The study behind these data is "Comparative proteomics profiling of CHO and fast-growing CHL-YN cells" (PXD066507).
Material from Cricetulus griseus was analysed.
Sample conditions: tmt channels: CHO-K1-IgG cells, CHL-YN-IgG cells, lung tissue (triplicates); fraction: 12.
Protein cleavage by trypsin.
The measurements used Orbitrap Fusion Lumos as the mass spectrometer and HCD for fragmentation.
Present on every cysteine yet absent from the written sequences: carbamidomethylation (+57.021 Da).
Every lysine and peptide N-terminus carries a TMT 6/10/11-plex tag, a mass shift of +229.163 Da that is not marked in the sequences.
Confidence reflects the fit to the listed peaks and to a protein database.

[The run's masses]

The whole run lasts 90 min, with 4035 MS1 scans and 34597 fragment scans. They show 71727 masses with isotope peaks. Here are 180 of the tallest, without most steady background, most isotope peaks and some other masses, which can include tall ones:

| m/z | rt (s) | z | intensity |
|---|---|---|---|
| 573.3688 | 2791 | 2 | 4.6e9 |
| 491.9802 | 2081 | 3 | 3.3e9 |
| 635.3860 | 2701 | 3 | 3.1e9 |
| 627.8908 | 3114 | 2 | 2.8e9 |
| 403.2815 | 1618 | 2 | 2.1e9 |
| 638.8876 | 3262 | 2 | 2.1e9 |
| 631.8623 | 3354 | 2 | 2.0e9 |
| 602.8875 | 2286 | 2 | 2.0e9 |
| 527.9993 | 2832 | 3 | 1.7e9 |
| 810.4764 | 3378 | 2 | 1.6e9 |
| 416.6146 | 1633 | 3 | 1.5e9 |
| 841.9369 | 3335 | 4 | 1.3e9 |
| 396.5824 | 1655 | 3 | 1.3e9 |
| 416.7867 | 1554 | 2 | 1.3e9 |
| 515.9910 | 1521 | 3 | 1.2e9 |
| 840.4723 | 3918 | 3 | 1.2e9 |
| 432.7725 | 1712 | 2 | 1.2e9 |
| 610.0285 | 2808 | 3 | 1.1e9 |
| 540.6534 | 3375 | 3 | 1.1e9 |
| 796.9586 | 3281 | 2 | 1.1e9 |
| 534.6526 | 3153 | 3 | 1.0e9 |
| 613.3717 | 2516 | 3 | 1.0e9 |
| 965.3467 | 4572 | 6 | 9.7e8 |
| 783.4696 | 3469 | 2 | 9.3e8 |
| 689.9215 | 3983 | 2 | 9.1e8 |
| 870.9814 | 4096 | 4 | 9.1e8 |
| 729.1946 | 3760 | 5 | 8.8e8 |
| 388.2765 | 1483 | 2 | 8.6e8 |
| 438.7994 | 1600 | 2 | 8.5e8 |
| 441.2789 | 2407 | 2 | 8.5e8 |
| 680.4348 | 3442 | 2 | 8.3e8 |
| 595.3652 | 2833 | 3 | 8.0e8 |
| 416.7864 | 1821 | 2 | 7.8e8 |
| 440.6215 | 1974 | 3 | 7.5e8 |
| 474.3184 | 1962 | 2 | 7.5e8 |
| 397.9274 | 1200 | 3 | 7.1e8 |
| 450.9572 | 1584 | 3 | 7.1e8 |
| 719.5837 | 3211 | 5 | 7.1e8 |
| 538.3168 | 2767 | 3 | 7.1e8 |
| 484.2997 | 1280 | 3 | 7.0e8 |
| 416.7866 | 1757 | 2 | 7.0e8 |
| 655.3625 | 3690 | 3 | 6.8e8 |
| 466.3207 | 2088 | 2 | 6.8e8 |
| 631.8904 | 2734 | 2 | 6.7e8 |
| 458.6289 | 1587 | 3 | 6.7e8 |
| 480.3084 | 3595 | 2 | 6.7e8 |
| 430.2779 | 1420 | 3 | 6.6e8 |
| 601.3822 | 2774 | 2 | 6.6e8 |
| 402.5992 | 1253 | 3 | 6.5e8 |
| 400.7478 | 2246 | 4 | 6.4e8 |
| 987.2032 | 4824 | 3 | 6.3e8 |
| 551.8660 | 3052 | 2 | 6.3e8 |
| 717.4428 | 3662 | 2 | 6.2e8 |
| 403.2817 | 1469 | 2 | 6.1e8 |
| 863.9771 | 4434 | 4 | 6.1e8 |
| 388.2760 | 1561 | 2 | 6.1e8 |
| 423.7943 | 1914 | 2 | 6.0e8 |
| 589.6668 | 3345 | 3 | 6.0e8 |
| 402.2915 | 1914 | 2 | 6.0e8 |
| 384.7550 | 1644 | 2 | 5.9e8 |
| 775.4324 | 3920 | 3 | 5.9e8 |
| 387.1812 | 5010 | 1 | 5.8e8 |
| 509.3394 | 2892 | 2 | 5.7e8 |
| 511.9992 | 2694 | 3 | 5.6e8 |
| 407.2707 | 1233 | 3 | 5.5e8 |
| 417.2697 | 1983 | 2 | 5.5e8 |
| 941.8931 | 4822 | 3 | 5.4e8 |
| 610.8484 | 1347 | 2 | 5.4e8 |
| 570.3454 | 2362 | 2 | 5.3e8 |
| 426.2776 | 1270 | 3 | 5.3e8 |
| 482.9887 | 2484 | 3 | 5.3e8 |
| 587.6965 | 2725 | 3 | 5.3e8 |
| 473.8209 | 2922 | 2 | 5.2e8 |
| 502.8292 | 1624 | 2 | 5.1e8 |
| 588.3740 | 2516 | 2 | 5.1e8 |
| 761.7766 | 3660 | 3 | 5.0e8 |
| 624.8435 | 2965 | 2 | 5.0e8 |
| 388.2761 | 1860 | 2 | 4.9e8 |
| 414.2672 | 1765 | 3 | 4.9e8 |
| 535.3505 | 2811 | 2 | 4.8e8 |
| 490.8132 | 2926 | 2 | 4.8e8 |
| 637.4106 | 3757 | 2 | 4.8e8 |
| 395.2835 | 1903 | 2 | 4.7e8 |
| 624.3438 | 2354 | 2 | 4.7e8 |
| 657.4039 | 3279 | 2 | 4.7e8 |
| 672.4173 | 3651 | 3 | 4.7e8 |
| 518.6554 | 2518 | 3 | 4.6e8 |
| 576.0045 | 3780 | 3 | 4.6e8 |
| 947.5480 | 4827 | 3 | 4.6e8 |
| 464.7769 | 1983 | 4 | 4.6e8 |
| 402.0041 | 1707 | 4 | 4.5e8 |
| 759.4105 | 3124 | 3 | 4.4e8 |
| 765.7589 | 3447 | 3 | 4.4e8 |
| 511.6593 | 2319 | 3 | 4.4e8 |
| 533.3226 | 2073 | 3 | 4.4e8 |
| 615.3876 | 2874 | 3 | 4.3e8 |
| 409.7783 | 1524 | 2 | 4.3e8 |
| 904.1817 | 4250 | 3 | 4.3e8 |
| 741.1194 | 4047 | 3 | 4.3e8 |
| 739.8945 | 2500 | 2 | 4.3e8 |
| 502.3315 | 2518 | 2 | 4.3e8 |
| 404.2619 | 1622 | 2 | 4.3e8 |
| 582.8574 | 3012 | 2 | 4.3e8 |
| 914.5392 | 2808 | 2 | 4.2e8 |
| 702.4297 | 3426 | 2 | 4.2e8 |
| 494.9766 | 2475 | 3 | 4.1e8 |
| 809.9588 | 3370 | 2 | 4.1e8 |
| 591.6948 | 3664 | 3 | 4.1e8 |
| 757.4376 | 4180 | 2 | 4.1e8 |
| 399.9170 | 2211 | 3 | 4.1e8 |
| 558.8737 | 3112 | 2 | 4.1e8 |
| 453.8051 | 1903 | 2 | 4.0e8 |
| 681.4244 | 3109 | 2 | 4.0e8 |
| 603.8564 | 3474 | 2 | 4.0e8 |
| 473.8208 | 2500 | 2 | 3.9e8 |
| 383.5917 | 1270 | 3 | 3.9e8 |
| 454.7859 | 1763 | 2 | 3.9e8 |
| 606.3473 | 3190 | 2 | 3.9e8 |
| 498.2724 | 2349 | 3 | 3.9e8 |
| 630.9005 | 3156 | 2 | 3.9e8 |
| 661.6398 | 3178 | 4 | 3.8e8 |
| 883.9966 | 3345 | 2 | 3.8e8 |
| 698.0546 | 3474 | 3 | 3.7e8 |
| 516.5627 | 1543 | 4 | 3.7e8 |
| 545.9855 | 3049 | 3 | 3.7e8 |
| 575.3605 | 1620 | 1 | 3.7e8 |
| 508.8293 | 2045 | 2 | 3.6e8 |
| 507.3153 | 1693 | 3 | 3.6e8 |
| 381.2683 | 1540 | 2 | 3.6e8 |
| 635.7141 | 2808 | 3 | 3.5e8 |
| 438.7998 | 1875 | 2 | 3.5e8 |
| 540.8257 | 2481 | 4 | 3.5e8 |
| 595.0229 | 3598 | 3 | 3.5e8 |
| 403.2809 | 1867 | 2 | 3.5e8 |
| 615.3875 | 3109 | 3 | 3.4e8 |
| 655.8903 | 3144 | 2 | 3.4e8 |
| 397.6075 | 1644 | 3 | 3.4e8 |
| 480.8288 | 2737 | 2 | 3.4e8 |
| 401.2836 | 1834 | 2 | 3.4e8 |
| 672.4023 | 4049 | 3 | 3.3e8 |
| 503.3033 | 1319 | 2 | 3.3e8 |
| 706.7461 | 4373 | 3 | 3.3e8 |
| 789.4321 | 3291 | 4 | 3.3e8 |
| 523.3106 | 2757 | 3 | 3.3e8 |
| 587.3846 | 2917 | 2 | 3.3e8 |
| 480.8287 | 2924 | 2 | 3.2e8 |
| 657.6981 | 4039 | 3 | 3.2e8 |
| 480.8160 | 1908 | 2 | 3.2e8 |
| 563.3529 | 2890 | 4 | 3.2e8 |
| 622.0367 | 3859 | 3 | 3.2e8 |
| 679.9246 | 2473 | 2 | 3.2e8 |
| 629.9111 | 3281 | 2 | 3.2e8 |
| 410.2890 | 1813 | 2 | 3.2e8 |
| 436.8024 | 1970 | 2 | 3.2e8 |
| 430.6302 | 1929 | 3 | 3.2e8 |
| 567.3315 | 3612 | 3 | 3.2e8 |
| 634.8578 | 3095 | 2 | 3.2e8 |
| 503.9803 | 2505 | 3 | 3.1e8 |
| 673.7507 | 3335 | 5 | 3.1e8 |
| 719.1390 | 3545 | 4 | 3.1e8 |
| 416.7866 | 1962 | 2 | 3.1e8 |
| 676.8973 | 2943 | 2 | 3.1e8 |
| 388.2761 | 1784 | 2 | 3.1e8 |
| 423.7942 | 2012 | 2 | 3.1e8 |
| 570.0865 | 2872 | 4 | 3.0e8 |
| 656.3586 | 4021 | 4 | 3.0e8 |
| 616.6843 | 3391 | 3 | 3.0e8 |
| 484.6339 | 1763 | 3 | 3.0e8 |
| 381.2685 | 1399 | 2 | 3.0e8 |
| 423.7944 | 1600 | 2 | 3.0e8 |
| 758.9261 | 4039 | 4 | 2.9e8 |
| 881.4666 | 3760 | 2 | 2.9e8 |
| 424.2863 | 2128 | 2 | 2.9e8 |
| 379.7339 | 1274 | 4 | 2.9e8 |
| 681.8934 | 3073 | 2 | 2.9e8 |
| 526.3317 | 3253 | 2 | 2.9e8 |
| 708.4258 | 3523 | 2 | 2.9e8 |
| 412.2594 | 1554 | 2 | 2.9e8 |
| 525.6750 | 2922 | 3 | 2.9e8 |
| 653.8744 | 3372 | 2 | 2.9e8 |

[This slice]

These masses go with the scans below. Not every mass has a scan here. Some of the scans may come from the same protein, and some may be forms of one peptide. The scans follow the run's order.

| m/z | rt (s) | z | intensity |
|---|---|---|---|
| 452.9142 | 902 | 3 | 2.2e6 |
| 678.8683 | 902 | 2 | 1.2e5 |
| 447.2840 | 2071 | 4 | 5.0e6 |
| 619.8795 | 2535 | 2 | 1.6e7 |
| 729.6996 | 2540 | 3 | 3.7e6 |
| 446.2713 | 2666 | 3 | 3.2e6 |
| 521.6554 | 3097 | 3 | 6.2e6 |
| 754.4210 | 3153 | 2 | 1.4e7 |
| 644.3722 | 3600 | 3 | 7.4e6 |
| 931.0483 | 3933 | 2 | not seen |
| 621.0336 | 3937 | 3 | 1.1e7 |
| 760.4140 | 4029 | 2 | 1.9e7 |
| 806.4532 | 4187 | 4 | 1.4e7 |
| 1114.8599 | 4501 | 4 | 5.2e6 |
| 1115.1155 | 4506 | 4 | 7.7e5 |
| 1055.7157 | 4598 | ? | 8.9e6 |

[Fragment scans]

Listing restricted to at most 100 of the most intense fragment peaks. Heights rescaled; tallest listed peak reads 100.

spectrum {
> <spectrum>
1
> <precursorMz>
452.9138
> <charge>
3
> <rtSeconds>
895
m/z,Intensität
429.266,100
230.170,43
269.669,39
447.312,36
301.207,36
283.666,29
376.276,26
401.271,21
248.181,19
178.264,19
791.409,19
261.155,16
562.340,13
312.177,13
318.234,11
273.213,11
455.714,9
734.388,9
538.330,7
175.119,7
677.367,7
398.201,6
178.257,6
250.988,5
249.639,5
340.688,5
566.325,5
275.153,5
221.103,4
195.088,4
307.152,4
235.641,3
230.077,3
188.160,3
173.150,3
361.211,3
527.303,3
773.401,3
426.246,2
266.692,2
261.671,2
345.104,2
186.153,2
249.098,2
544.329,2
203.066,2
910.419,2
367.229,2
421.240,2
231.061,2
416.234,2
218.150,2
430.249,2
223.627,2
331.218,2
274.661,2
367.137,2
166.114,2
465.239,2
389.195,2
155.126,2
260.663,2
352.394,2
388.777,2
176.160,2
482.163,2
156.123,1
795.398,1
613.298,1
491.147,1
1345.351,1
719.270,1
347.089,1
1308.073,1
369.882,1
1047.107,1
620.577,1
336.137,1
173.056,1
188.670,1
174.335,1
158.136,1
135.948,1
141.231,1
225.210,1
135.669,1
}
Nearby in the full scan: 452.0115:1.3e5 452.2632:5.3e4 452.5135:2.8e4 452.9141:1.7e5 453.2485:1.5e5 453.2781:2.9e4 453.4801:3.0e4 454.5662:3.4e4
Likeliest peptide: AQHGGDN[Deamidated]AK - 99%
Fragment matches: {"173.056": "int(GD)", "195.088": "int(HG)", "203.066": "int(DN[Deamidated]-CO)", "230.077": "int(GGD)", "230.170": "intact tag", "231.061": "int(DN[Deamidated])", "273.213": "a1", "274.661": "b3-H2O^2+", "275.153": "b3-NH3^2+", "283.666": "b3^2+", "301.207": "b1", "312.177": "b4^2+", "340.688": "b5^2+", "345.104": "int(GGDN[Deamidated])", "367.137": "int(HGGD)", "376.276": "y1", "389.195": "b6-H2O^2+", "398.201": "b6^2+", "401.271": "a2", "429.266": "b2", "447.312": "y2", "455.714": "b7^2+", "538.330": "a3", "544.329": "y3-H2O", "562.340": "y3", "566.325": "b3", "677.367": "y4", "734.388": "y5", "773.401": "y6-H2O", "791.409": "y6", "795.398": "b6", "910.419": "b7"}

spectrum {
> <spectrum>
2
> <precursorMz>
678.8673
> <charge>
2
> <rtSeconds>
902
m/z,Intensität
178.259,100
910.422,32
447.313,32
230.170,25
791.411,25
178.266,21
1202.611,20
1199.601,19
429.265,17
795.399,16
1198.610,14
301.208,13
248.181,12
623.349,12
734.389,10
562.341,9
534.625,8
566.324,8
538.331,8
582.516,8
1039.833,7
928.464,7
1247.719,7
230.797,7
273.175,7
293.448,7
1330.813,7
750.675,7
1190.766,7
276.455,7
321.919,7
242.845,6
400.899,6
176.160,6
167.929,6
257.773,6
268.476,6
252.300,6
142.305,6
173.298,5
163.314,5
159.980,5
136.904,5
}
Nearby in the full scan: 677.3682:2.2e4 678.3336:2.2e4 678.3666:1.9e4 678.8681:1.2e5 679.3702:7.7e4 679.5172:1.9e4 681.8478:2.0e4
The same neutral mass as scan 1, in a different charge state and at about the same time. Recurring here: that scan's b2, b3, b6, b7, y2, y3, y5 and y6.
Likeliest peptide: AQHGGDN[Deamidated]AK - 99%
Fragment matches: {"230.170": "intact tag", "301.208": "b1", "429.265": "b2", "447.313": "y2", "538.331": "a3", "562.341": "y3", "566.324": "b3", "623.349": "b4", "734.389": "y5", "791.411": "y6", "795.399": "b6", "910.422": "b7", "928.464": "y7"}

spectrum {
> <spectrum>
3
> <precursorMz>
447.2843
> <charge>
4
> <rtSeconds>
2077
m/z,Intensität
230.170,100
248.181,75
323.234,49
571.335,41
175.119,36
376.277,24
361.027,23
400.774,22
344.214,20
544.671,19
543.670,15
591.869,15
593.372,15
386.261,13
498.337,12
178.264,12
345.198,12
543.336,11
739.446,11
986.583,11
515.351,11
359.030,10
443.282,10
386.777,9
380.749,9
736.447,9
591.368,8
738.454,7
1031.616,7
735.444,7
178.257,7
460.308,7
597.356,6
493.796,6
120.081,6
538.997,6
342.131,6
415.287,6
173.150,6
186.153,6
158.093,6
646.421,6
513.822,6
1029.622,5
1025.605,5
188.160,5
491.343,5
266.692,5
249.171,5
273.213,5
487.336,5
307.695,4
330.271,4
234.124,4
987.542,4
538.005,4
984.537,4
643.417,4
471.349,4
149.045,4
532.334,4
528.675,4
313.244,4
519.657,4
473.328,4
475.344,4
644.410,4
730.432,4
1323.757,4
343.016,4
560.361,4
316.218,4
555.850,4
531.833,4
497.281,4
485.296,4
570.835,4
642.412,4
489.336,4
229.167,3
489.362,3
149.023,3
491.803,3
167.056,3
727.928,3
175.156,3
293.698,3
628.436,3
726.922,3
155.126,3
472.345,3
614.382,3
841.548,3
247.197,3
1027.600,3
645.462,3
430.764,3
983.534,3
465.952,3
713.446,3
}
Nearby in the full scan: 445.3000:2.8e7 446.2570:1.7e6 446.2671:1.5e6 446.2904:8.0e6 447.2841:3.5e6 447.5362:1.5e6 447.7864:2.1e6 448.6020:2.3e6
Likeliest peptide: NVKPEDIKR - 99%
Fragment matches: {"158.093": "y1-NH3", "175.119": "y1", "230.170": "intact tag", "266.692": "y2^2+", "316.218": "a1", "323.234": "y3^2+", "342.131": "int(PED)", "344.214": "b1", "380.749": "y4^2+", "400.774": "b3^2+", "415.287": "a2", "443.282": "b2", "493.796": "y6^2+", "513.822": "b5^2+", "515.351": "y2-NH3", "538.005": "b8^3+", "571.335": "b6^2+", "628.436": "y3-NH3", "645.462": "y3", "713.446": "y8-NH3^2+", "986.583": "y6"}

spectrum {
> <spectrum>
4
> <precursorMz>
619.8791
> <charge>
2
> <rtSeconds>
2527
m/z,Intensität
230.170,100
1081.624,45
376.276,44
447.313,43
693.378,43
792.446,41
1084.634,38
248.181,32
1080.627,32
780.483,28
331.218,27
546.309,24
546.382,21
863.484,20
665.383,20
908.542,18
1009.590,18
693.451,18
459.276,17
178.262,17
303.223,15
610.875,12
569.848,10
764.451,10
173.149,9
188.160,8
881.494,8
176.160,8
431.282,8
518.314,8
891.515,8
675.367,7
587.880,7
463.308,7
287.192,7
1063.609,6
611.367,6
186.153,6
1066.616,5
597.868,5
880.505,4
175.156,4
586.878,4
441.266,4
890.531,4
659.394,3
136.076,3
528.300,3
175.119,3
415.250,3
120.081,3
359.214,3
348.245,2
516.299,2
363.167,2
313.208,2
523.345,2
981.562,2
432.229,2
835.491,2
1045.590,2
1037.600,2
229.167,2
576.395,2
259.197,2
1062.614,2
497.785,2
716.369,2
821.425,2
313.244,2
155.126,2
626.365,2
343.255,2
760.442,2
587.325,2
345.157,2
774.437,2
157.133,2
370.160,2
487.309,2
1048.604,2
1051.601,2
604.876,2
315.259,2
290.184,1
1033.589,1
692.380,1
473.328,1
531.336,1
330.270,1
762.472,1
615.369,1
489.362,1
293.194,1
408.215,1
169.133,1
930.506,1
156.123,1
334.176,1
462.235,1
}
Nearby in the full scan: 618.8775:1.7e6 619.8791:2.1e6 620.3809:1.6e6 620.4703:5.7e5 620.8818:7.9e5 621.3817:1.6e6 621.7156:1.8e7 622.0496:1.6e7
Likeliest peptide: TQSFVAK - 99%
Fragment matches: {"120.081": "immonium F", "230.170": "intact tag", "303.223": "a1", "331.218": "b1", "334.176": "int(SFV)", "345.157": "int(QSF-H2O)", "363.167": "int(QSF)", "376.276": "y1", "431.282": "a2", "441.266": "b2-H2O", "447.313": "y2", "459.276": "b2", "462.235": "int(QSFV)", "518.314": "a3", "528.300": "b3-H2O", "546.309": "b3", "546.382": "y3", "610.875": "precursor-H2O^2+", "611.367": "precursor-NH3^2+", "665.383": "a4", "675.367": "b4-H2O", "693.378": "b4", "693.451": "y4", "762.472": "y5-H2O", "764.451": "a5", "774.437": "b5-H2O", "780.483": "y5", "792.446": "b5", "835.491": "a6", "863.484": "b6", "890.531": "y6-H2O", "891.515": "y6-NH3", "908.542": "y6"}

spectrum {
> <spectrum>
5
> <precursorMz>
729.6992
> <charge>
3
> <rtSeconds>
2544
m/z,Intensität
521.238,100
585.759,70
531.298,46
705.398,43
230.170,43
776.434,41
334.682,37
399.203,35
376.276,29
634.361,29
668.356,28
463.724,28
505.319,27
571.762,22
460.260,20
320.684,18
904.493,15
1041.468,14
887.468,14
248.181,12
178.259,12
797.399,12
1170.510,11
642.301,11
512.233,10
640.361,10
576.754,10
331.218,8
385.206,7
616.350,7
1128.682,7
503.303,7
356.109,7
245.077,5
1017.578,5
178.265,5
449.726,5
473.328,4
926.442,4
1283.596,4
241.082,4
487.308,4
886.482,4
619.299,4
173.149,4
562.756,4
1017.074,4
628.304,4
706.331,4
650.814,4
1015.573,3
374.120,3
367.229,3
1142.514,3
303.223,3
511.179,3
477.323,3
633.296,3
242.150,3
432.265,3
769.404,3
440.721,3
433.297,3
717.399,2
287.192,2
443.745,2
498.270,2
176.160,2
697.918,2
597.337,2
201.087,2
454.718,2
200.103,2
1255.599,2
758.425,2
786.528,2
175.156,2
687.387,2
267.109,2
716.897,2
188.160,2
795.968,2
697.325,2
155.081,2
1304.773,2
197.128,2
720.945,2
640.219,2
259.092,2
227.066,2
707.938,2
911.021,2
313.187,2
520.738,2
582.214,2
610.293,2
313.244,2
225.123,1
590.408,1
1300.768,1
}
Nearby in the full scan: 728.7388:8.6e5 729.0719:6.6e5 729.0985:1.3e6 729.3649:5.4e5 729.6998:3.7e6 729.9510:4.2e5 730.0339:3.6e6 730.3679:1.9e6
Likeliest peptide: TEAHEEDELQAAEEK - 99%
Fragment matches: {"200.103": "int(QA)", "201.087": "int(EA)", "227.066": "int(ED-H2O)", "230.170": "intact tag", "241.082": "int(EE-H2O)", "242.150": "int(LQ)", "245.077": "int(ED)", "259.092": "int(EE)", "267.109": "int(HE)", "303.223": "a1", "313.187": "int(LQA)", "331.218": "b1", "334.682": "b4^2+", "356.109": "int(EED-H2O)", "374.120": "int(EED)", "376.276": "y1", "399.203": "b5^2+", "432.265": "a2", "443.745": "y6-H2O^2+", "454.718": "b6-H2O^2+", "460.260": "b2", "463.724": "b6^2+", "487.308": "y2-H2O", "503.303": "a3", "505.319": "y2", "511.179": "int(HEED)", "512.233": "b7-H2O^2+", "521.238": "b7^2+", "531.298": "b3", "576.754": "b8-H2O^2+", "585.759": "b8^2+", "616.350": "y3-H2O", "633.296": "b9-H2O^2+", "634.361": "y3", "640.361": "a4", "642.301": "b9^2+", "668.356": "b4", "687.387": "y4-H2O", "697.325": "b10-H2O^2+", "705.398": "y4", "706.331": "b10^2+", "758.425": "y5-H2O", "769.404": "a5", "776.434": "y5", "797.399": "b5", "886.482": "y6-H2O", "887.468": "y6-NH3", "904.493": "y6", "926.442": "b6", "1017.578": "y7", "1041.468": "b7", "1142.514": "a8", "1170.510": "b8", "1255.599": "a9", "1283.596": "b9"}

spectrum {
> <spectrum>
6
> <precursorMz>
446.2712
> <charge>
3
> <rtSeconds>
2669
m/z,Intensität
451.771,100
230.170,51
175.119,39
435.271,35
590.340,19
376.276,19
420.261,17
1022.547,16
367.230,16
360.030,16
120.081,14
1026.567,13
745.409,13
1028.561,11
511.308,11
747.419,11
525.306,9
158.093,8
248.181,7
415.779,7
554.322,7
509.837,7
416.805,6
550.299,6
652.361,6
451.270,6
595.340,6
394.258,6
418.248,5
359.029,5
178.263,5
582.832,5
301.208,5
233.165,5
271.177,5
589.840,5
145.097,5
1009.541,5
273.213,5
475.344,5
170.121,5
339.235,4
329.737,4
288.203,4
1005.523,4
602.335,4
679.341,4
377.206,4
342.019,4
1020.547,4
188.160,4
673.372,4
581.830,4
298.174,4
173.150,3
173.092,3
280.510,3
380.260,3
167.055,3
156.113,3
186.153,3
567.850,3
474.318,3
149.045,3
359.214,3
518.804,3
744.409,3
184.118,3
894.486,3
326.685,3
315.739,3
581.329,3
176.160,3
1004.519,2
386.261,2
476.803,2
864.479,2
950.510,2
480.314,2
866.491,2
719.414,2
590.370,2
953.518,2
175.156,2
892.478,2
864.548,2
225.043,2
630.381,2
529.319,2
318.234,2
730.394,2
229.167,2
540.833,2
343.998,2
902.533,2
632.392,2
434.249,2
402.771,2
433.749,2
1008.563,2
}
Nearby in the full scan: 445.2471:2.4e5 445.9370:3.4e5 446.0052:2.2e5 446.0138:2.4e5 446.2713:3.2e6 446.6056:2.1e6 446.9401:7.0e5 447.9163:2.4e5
Likeliest peptide: AKEDFLR - 99%
Fragment matches: {"120.081": "immonium F", "158.093": "y1-NH3", "175.119": "y1", "230.170": "intact tag", "271.177": "y2-NH3", "273.213": "a1", "288.203": "y2", "301.208": "b1", "329.737": "b2^2+", "394.258": "b3^2+", "418.248": "y3-NH3", "435.271": "y3", "451.771": "b4^2+", "518.804": "y6^2+", "525.306": "b5^2+", "550.299": "y4", "602.335": "int(KED)", "679.341": "y5", "902.533": "b4"}

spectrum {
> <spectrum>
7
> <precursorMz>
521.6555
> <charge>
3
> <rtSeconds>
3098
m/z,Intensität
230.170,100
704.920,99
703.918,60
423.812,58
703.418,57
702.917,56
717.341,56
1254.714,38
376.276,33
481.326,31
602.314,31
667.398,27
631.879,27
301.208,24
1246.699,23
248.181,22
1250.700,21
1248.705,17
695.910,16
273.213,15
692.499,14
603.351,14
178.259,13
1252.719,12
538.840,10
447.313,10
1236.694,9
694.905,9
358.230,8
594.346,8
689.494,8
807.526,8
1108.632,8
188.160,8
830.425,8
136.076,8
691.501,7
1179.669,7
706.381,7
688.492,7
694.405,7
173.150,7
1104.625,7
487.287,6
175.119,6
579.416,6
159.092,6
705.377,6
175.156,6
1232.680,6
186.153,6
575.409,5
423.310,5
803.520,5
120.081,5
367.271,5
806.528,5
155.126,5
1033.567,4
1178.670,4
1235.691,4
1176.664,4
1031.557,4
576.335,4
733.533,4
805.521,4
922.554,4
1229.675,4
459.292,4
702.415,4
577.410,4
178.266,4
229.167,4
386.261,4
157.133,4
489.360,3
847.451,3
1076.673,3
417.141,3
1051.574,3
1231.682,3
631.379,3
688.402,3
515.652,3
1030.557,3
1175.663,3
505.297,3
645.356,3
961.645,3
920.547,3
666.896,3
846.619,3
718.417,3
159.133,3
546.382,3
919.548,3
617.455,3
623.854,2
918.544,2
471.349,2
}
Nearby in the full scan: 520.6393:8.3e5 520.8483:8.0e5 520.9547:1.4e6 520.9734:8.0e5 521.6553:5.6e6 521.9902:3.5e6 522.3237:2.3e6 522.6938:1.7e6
Likeliest peptide: AWDDLKK - 99%
Fragment matches: {"159.092": "immonium W", "230.170": "intact tag", "273.213": "a1", "301.208": "b1", "367.271": "y2^2+", "376.276": "y1", "417.141": "int(WDD)", "423.812": "y3^2+", "459.292": "a2", "481.326": "y4^2+", "487.287": "b2", "515.652": "precursor-H2O^3+", "538.840": "y5^2+", "594.346": "b6^2+", "602.314": "b3", "631.879": "y6^2+", "717.341": "b4", "733.533": "y2", "830.425": "b5", "846.619": "y3", "961.645": "y4", "1076.673": "y5"}

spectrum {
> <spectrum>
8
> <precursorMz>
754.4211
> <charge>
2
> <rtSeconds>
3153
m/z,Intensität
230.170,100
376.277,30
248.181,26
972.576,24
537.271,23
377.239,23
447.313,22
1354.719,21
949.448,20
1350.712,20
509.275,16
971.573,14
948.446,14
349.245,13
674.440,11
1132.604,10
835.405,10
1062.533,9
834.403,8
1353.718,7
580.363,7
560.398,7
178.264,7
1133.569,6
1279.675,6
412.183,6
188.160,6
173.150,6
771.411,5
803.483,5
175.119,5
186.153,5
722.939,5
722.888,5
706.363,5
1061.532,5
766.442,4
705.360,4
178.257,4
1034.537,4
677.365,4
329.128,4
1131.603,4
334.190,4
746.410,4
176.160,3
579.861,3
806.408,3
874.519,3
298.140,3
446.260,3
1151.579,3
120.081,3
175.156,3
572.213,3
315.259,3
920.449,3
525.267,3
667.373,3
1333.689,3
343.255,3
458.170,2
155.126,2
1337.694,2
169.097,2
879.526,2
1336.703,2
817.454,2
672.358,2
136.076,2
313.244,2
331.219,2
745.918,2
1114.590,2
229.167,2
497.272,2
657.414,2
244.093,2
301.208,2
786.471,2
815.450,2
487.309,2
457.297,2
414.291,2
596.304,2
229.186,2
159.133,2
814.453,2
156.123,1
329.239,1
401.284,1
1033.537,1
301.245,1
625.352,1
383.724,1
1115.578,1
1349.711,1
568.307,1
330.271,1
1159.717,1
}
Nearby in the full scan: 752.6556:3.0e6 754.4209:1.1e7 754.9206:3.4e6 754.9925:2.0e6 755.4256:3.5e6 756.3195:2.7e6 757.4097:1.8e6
Likeliest peptide: FCPAENIAK - 99%
Fragment matches: {"120.081": "immonium F", "230.170": "intact tag", "298.140": "int(PAE)", "329.128": "int(CPA)", "349.245": "a1", "376.277": "y1", "377.239": "b1", "412.183": "int(PAEN)", "447.313": "y2", "458.170": "int(CPAE)", "509.275": "a2", "525.267": "int(PAENI)", "537.271": "b2", "560.398": "y3", "596.304": "int(PAENIA)", "657.414": "y4-NH3", "674.440": "y4", "677.365": "a4", "705.360": "b4", "803.483": "y5", "806.408": "a5", "834.403": "b5", "874.519": "y6", "920.449": "a6", "948.446": "b6", "971.573": "y7", "1033.537": "a7", "1061.532": "b7", "1131.603": "y8"}

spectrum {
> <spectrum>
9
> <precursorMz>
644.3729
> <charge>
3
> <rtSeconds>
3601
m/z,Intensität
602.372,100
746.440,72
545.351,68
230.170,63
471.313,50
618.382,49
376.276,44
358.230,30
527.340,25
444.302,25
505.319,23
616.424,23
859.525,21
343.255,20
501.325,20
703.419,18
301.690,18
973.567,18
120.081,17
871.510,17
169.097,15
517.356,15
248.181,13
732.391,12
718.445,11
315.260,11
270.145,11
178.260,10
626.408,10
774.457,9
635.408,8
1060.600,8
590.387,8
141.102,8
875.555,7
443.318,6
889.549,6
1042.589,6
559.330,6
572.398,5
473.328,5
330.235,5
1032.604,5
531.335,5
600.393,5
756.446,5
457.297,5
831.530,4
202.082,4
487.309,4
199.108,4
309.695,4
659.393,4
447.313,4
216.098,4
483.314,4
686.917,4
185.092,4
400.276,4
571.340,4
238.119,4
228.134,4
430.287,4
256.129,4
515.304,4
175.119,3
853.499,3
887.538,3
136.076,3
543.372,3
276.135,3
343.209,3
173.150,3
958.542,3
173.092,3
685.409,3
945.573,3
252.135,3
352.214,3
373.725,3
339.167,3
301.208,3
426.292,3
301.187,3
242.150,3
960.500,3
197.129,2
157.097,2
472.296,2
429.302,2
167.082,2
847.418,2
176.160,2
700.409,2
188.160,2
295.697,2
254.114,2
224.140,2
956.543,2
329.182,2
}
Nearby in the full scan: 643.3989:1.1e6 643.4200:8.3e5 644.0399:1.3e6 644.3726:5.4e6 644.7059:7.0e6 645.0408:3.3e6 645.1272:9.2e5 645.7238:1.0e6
Likeliest peptide: QLFQLNSPATPEK - 99%
Fragment matches: {"120.081": "immonium F", "141.102": "int(PA-CO)", "157.097": "int(SP-CO)", "167.082": "int(SP-H2O)", "169.097": "int(PA)", "173.092": "int(AT)", "185.092": "int(SP)", "199.108": "int(TP)", "202.082": "int(NS)", "228.134": "int(LN)", "230.170": "intact tag", "238.119": "int(SPA-H2O)", "242.150": "int(QL)", "252.135": "int(PAT-H2O)", "256.129": "int(SPA)", "270.145": "int(PAT)", "276.135": "int(FQ)", "301.690": "y3^2+", "330.235": "a1", "343.209": "y4-H2O^2+", "352.214": "y4^2+", "358.230": "b1", "376.276": "y1", "443.318": "a2", "471.313": "b2", "487.309": "y2-H2O", "505.319": "y2", "590.387": "a3", "602.372": "y3", "618.382": "b3", "685.409": "y4-H2O", "703.419": "y4", "718.445": "a4", "746.440": "b4", "756.446": "y5-H2O", "774.457": "y5", "831.530": "a5", "853.499": "y6-H2O", "859.525": "b5", "871.510": "y6", "945.573": "a6", "956.543": "b6-NH3", "958.542": "y7", "973.567": "b6", "1032.604": "a7", "1042.589": "b7-H2O", "1060.600": "b7"}

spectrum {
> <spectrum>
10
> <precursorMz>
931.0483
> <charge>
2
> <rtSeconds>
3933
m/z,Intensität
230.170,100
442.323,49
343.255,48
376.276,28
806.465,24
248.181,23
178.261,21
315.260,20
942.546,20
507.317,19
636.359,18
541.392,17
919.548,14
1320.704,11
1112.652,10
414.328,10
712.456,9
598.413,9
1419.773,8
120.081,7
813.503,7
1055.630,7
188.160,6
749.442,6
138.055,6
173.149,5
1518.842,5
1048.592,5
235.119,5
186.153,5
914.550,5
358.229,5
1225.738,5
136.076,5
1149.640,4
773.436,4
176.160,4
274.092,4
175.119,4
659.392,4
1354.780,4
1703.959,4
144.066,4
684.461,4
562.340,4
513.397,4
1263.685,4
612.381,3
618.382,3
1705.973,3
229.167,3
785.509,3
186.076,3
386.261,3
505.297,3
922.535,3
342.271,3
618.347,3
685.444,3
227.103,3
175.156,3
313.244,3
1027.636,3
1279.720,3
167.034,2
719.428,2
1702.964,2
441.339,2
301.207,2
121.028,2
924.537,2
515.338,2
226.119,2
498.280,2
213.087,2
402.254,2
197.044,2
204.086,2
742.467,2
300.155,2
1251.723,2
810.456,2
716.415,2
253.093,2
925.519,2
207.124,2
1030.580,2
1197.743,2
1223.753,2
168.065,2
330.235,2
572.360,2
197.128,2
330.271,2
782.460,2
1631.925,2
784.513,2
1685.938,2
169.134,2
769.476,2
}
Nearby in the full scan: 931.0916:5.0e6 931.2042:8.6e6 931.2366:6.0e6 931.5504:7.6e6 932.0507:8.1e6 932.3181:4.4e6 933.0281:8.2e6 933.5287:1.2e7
Likeliest peptide: LVVGNTEIGIEMK - 99%
Fragment matches: {"230.170": "intact tag", "300.155": "int(EIG)", "315.260": "a1", "343.255": "b1", "376.276": "y1", "414.328": "a2", "442.323": "b2", "507.317": "y2", "513.397": "a3", "541.392": "b3", "598.413": "b4", "618.347": "y3-H2O", "636.359": "y3", "684.461": "a5", "712.456": "b5", "749.442": "y4", "785.509": "a6", "806.465": "y5", "813.503": "b6", "914.550": "a7", "919.548": "y6", "922.535": "precursor-NH3^2+", "924.537": "b7-H2O", "925.519": "b7-NH3", "942.546": "b7", "1027.636": "a8", "1030.580": "y7-H2O", "1048.592": "y7", "1055.630": "b8", "1112.652": "b9", "1149.640": "y8", "1197.743": "a10", "1225.738": "b10", "1263.685": "y9", "1320.704": "y10", "1354.780": "b11", "1419.773": "y11", "1518.842": "y12"}

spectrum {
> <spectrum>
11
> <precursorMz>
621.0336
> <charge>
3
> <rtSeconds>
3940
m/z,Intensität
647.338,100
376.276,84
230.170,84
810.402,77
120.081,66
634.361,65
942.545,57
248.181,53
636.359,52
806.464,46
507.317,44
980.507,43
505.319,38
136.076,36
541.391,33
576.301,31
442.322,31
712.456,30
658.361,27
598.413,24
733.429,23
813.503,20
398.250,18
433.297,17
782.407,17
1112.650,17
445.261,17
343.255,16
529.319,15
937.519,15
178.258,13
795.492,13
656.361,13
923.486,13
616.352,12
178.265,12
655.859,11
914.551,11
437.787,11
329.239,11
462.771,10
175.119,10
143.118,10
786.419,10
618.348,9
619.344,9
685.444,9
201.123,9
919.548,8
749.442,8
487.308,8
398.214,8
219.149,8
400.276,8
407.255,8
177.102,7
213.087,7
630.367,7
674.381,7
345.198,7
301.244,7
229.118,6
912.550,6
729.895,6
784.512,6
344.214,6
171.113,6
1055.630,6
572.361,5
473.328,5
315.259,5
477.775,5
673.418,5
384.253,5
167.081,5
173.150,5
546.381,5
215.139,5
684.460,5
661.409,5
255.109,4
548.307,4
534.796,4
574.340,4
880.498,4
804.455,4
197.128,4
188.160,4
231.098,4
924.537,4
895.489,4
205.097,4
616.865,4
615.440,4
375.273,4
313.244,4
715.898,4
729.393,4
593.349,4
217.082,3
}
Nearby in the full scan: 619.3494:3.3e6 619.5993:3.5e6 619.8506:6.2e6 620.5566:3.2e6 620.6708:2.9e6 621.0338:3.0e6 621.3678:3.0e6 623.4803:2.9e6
Same neutral mass as scan 10, at another charge and at about the same time. Shared peaks include that scan's b8, b9, y1, y2, y3, y4, y5 and y6.
Likeliest peptide: LVVGNTEIGIEMK - 99%
Fragment matches: {"230.170": "intact tag", "315.259": "a1", "343.255": "b1", "376.276": "y1", "442.322": "b2", "507.317": "y2", "541.391": "b3", "598.413": "b4", "618.348": "y3-H2O", "636.359": "y3", "684.460": "a5", "712.456": "b5", "749.442": "y4", "795.492": "b6-H2O", "806.464": "y5", "813.503": "b6", "914.551": "a7", "919.548": "y6", "924.537": "b7-H2O", "942.545": "b7", "1055.630": "b8", "1112.650": "b9"}

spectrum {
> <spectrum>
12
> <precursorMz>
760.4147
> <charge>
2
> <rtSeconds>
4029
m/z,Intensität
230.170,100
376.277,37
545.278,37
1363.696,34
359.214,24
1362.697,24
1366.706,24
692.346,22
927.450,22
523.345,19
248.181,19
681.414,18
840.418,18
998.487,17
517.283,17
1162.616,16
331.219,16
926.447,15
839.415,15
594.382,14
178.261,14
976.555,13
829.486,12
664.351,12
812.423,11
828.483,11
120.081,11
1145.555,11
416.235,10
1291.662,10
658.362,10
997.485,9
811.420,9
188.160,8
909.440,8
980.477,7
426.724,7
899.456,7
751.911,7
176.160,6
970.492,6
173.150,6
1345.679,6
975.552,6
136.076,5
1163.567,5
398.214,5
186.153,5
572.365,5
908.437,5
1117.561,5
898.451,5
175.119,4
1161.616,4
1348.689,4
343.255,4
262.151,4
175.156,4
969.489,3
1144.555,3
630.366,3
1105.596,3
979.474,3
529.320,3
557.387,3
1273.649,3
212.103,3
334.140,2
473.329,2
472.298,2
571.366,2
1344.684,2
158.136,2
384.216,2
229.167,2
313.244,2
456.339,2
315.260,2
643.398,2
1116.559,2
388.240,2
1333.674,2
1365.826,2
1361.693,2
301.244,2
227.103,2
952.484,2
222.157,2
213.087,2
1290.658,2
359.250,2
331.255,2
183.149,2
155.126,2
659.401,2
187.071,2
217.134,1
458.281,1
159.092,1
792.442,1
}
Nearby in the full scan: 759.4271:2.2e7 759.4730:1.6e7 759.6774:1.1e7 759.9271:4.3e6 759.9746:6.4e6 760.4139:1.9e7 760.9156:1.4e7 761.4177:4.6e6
Likeliest peptide: EGEFFSAFK - 99%
Fragment matches: {"120.081": "immonium F", "230.170": "intact tag", "331.219": "a1", "334.140": "int(GEF)", "359.214": "b1", "359.250": "y1-NH3", "376.277": "y1", "388.240": "a2", "416.235": "b2", "517.283": "a3", "523.345": "y2", "545.278": "b3", "594.382": "y3", "664.351": "a4", "681.414": "y4", "692.346": "b4", "811.420": "a5", "828.483": "y5", "839.415": "b5", "898.451": "a6", "908.437": "b6-H2O", "926.447": "b6", "969.489": "a7", "975.552": "y6", "979.474": "b7-H2O", "997.485": "b7", "1116.559": "a8", "1144.555": "b8", "1161.616": "y8"}

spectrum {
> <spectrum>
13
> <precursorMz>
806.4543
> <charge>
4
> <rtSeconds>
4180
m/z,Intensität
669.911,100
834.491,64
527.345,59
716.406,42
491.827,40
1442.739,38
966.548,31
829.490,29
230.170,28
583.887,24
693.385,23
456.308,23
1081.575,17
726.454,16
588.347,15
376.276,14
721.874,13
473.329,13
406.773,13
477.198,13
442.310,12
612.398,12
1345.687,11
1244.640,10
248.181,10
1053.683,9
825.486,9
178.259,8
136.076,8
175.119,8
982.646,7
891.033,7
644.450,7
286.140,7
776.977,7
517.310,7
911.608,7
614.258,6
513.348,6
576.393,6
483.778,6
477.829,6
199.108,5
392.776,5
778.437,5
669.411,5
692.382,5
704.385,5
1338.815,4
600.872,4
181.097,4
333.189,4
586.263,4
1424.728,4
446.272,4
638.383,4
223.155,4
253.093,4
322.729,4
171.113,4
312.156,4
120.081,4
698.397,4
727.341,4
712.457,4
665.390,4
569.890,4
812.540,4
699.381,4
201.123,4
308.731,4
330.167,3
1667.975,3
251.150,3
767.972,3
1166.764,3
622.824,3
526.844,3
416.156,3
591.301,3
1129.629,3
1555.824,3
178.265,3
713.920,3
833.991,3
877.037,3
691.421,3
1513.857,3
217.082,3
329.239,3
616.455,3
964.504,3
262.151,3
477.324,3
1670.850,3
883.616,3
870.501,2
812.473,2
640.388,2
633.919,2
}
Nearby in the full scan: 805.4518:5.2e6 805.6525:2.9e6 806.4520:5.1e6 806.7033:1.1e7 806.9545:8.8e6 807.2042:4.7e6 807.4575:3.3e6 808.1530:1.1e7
Likeliest peptide: GKPAVAALGDLTDLPTYDHIQAALASR - 99%
Fragment matches: {"136.076": "immonium Y", "171.113": "int(AV)", "175.119": "y1", "181.097": "int(PT-H2O)", "199.108": "int(PT)", "217.082": "int(TD)", "223.155": "int(HI-CO)", "230.170": "intact tag", "251.150": "int(HI)", "253.093": "int(DH)", "262.151": "y2", "286.140": "int(LGD)", "312.156": "int(DLT-H2O)", "322.729": "b2^2+", "330.167": "int(DLT)", "333.189": "y3", "406.773": "b4^2+", "416.156": "int(YDH)", "446.272": "y4", "456.308": "b5^2+", "477.198": "int(PTYD)", "483.778": "y9^2+", "491.827": "b6^2+", "517.310": "y5", "527.345": "b7^2+", "583.887": "b8^2+", "588.347": "y6", "591.301": "y16^3+", "612.398": "b9^2+", "614.258": "int(PTYDH)", "616.455": "a2", "622.824": "y11^2+", "644.450": "b2", "669.911": "b10^2+", "698.397": "y7-H2O", "699.381": "y7-NH3", "716.406": "y7", "721.874": "y13^2+", "726.454": "b11^2+", "727.341": "int(PTYDHI)", "767.972": "b12-H2O^2+", "776.977": "b12^2+", "812.540": "b4", "825.486": "b13-H2O^2+", "829.490": "y8", "834.491": "b13^2+", "883.616": "a5", "891.033": "b14^2+", "911.608": "b5", "966.548": "y9", "982.646": "b6", "1053.683": "b7", "1081.575": "y10", "1166.764": "b8", "1244.640": "y11", "1338.815": "b10", "1345.687": "y12", "1424.728": "y13-H2O", "1442.739": "y13", "1555.824": "y14", "1667.975": "b13", "1670.850": "y15"}

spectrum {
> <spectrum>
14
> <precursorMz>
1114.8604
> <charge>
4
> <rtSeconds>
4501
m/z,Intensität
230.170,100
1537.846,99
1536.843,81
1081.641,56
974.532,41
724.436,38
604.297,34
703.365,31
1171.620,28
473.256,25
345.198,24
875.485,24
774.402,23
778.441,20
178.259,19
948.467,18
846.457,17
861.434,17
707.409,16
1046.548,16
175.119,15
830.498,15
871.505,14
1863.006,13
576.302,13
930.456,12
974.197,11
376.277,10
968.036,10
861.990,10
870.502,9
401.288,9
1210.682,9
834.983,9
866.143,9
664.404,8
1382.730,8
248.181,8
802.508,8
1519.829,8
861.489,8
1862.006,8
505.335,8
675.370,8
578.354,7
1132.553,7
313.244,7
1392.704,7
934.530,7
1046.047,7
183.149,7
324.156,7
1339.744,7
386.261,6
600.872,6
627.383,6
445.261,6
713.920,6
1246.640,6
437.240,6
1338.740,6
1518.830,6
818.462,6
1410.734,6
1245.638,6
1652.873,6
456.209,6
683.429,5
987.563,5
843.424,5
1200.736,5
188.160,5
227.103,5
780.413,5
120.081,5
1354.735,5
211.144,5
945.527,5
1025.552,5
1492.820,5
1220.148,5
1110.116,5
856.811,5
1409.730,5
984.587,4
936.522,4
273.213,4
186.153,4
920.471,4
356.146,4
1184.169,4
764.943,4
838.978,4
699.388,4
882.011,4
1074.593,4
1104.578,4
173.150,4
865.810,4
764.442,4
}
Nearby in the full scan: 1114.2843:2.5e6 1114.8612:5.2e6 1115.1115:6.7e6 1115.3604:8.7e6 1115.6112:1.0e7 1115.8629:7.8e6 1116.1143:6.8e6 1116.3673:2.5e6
Likeliest peptide: DQMVASSPSLFKPEDFKPLDPTQEPIFPPELLR - 99%
Fragment matches: {"120.081": "immonium F", "175.119": "y1", "183.149": "int(PL-CO)", "211.144": "int(PL)", "227.103": "int(PE)", "230.170": "intact tag", "324.156": "int(PPE)", "345.198": "b1", "401.288": "y3", "437.240": "int(PPEL)", "445.261": "a2", "456.209": "int(PTQE)", "473.256": "b2", "505.335": "int(FK)", "576.302": "a3", "604.297": "b3", "627.383": "y5", "675.370": "a4", "683.429": "int(KPLD)", "699.388": "int(KPED)", "703.365": "b4", "707.409": "y6-NH3", "724.436": "y6", "774.402": "b5", "802.508": "int(PSLFK)", "843.424": "b6-H2O", "846.457": "int(PEDFK)", "861.434": "b6", "865.810": "b17^3+", "866.143": "b17^3+ M+1", "871.505": "y7", "875.485": "b12^2+", "920.471": "a7", "930.456": "b7-H2O", "948.467": "b7", "974.197": "b20^3+", "984.587": "y8", "1046.047": "b15^2+", "1046.548": "b15^2+ M+1", "1081.641": "y9", "1132.553": "b9", "1210.682": "y10", "1245.638": "b10", "1246.640": "b10 M+1", "1338.740": "y11", "1339.744": "y11 M+1", "1392.704": "b11", "1518.830": "y13-H2O", "1519.829": "y13-NH3", "1536.843": "y13", "1537.846": "y13 M+1", "1862.006": "y16", "1863.006": "y16 M+1"}

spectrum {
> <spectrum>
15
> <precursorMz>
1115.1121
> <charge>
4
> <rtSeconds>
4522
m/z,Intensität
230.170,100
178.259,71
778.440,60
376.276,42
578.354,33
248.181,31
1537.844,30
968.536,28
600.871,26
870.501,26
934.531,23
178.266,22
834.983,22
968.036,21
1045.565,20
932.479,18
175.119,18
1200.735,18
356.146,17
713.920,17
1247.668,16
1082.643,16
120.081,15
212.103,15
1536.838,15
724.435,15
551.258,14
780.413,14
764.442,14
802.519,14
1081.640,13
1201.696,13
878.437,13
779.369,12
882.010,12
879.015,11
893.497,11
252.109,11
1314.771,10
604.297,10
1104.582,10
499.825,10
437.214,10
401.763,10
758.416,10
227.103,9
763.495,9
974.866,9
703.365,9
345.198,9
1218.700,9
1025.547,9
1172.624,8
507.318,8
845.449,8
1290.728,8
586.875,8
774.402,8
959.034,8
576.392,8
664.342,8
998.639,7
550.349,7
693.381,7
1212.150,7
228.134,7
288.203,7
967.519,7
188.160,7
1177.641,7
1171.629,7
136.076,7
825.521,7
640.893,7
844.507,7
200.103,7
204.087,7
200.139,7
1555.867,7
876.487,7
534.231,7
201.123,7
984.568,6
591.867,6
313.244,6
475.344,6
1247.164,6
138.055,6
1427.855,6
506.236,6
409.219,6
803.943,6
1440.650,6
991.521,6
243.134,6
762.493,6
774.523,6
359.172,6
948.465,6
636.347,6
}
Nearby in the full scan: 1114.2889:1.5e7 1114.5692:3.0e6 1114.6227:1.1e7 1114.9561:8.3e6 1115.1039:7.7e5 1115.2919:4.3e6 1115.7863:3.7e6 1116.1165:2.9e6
Likeliest peptide: DQMVASSPSLFKPEDFKPLDPTQEPIFPPELLR isolated at M+1 - 90%
Fragment matches: {"120.081": "immonium F", "175.119": "y1", "230.170": "intact tag", "288.203": "y2", "345.198": "b1", "604.297": "b3", "703.365": "b4", "724.435": "y6", "774.402": "b5", "948.465": "b7", "1081.640": "y9", "1082.643": "y9 M+1", "1536.838": "y13", "1537.844": "y13 M+1"}

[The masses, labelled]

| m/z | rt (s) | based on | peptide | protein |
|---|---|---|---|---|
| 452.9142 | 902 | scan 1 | AQHGGDN[Deamidated]AK | Xanthine dehydrogenase/oxidase (A0A061I0X3) |
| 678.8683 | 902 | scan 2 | AQHGGDN[Deamidated]AK | Xanthine dehydrogenase/oxidase (A0A061I0X3) |
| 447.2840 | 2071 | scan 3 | NVKPEDIKR | Pmpca |
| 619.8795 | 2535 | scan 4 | TQSFVAK | Xanthine dehydrogenase/oxidase (A0A061I0X3) |
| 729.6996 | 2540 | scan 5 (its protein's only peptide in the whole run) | TEAHEEDELQAAEEK | Ccdc93 (rests on one peptide) |
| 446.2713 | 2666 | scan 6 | AKEDFLR | PRKACB |
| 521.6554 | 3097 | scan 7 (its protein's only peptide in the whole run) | AWDDLKK | Fbxo3 (rests on one peptide) |
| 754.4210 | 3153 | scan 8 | FCPAENIAK | Pmpca |
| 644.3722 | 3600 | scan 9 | QLFQLNSPATPEK | Xanthine dehydrogenase/oxidase (A0A061I0X3) |
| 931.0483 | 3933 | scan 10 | LVVGNTEIGIEMK | Xanthine dehydrogenase/oxidase (A0A061I0X3) |
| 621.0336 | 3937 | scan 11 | LVVGNTEIGIEMK | Xanthine dehydrogenase/oxidase (A0A061I0X3) |
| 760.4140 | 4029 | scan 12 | EGEFFSAFK | Xanthine dehydrogenase/oxidase (A0A061I0X3) |
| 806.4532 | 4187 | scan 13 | GKPAVAALGDLTDLPTYDHIQAALASR | Pmpca |
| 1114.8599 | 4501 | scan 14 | DQMVASSPSLFKPEDFKPLDPTQEPIFPPELLR | Xanthine dehydrogenase/oxidase (A0A061I0X3) |
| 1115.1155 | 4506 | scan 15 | DQMVASSPSLFKPEDFKPLDPTQEPIFPPELLR isolated at M+1 | Xanthine dehydrogenase/oxidase (A0A061I0X3) |
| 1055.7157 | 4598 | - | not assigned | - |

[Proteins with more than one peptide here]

- Scans 1, 2, 4, 9, 10, 11, 12, 14 and 15: 6 peptides of Xanthine dehydrogenase/oxidase (H671_7g18408, A0A061I0X3). These scans cover residues 273-305, 344-356, 501-509, 860-866 and 1371-1392 of its 1420 residues.
- Scans 3, 8 and 13: 3 peptides of Mitochondrial-processing peptidase subunit alpha (Pmpca, A0A8C2QE55). These scans cover residues 223-231, 470-478 and 486-512 of its 524 residues.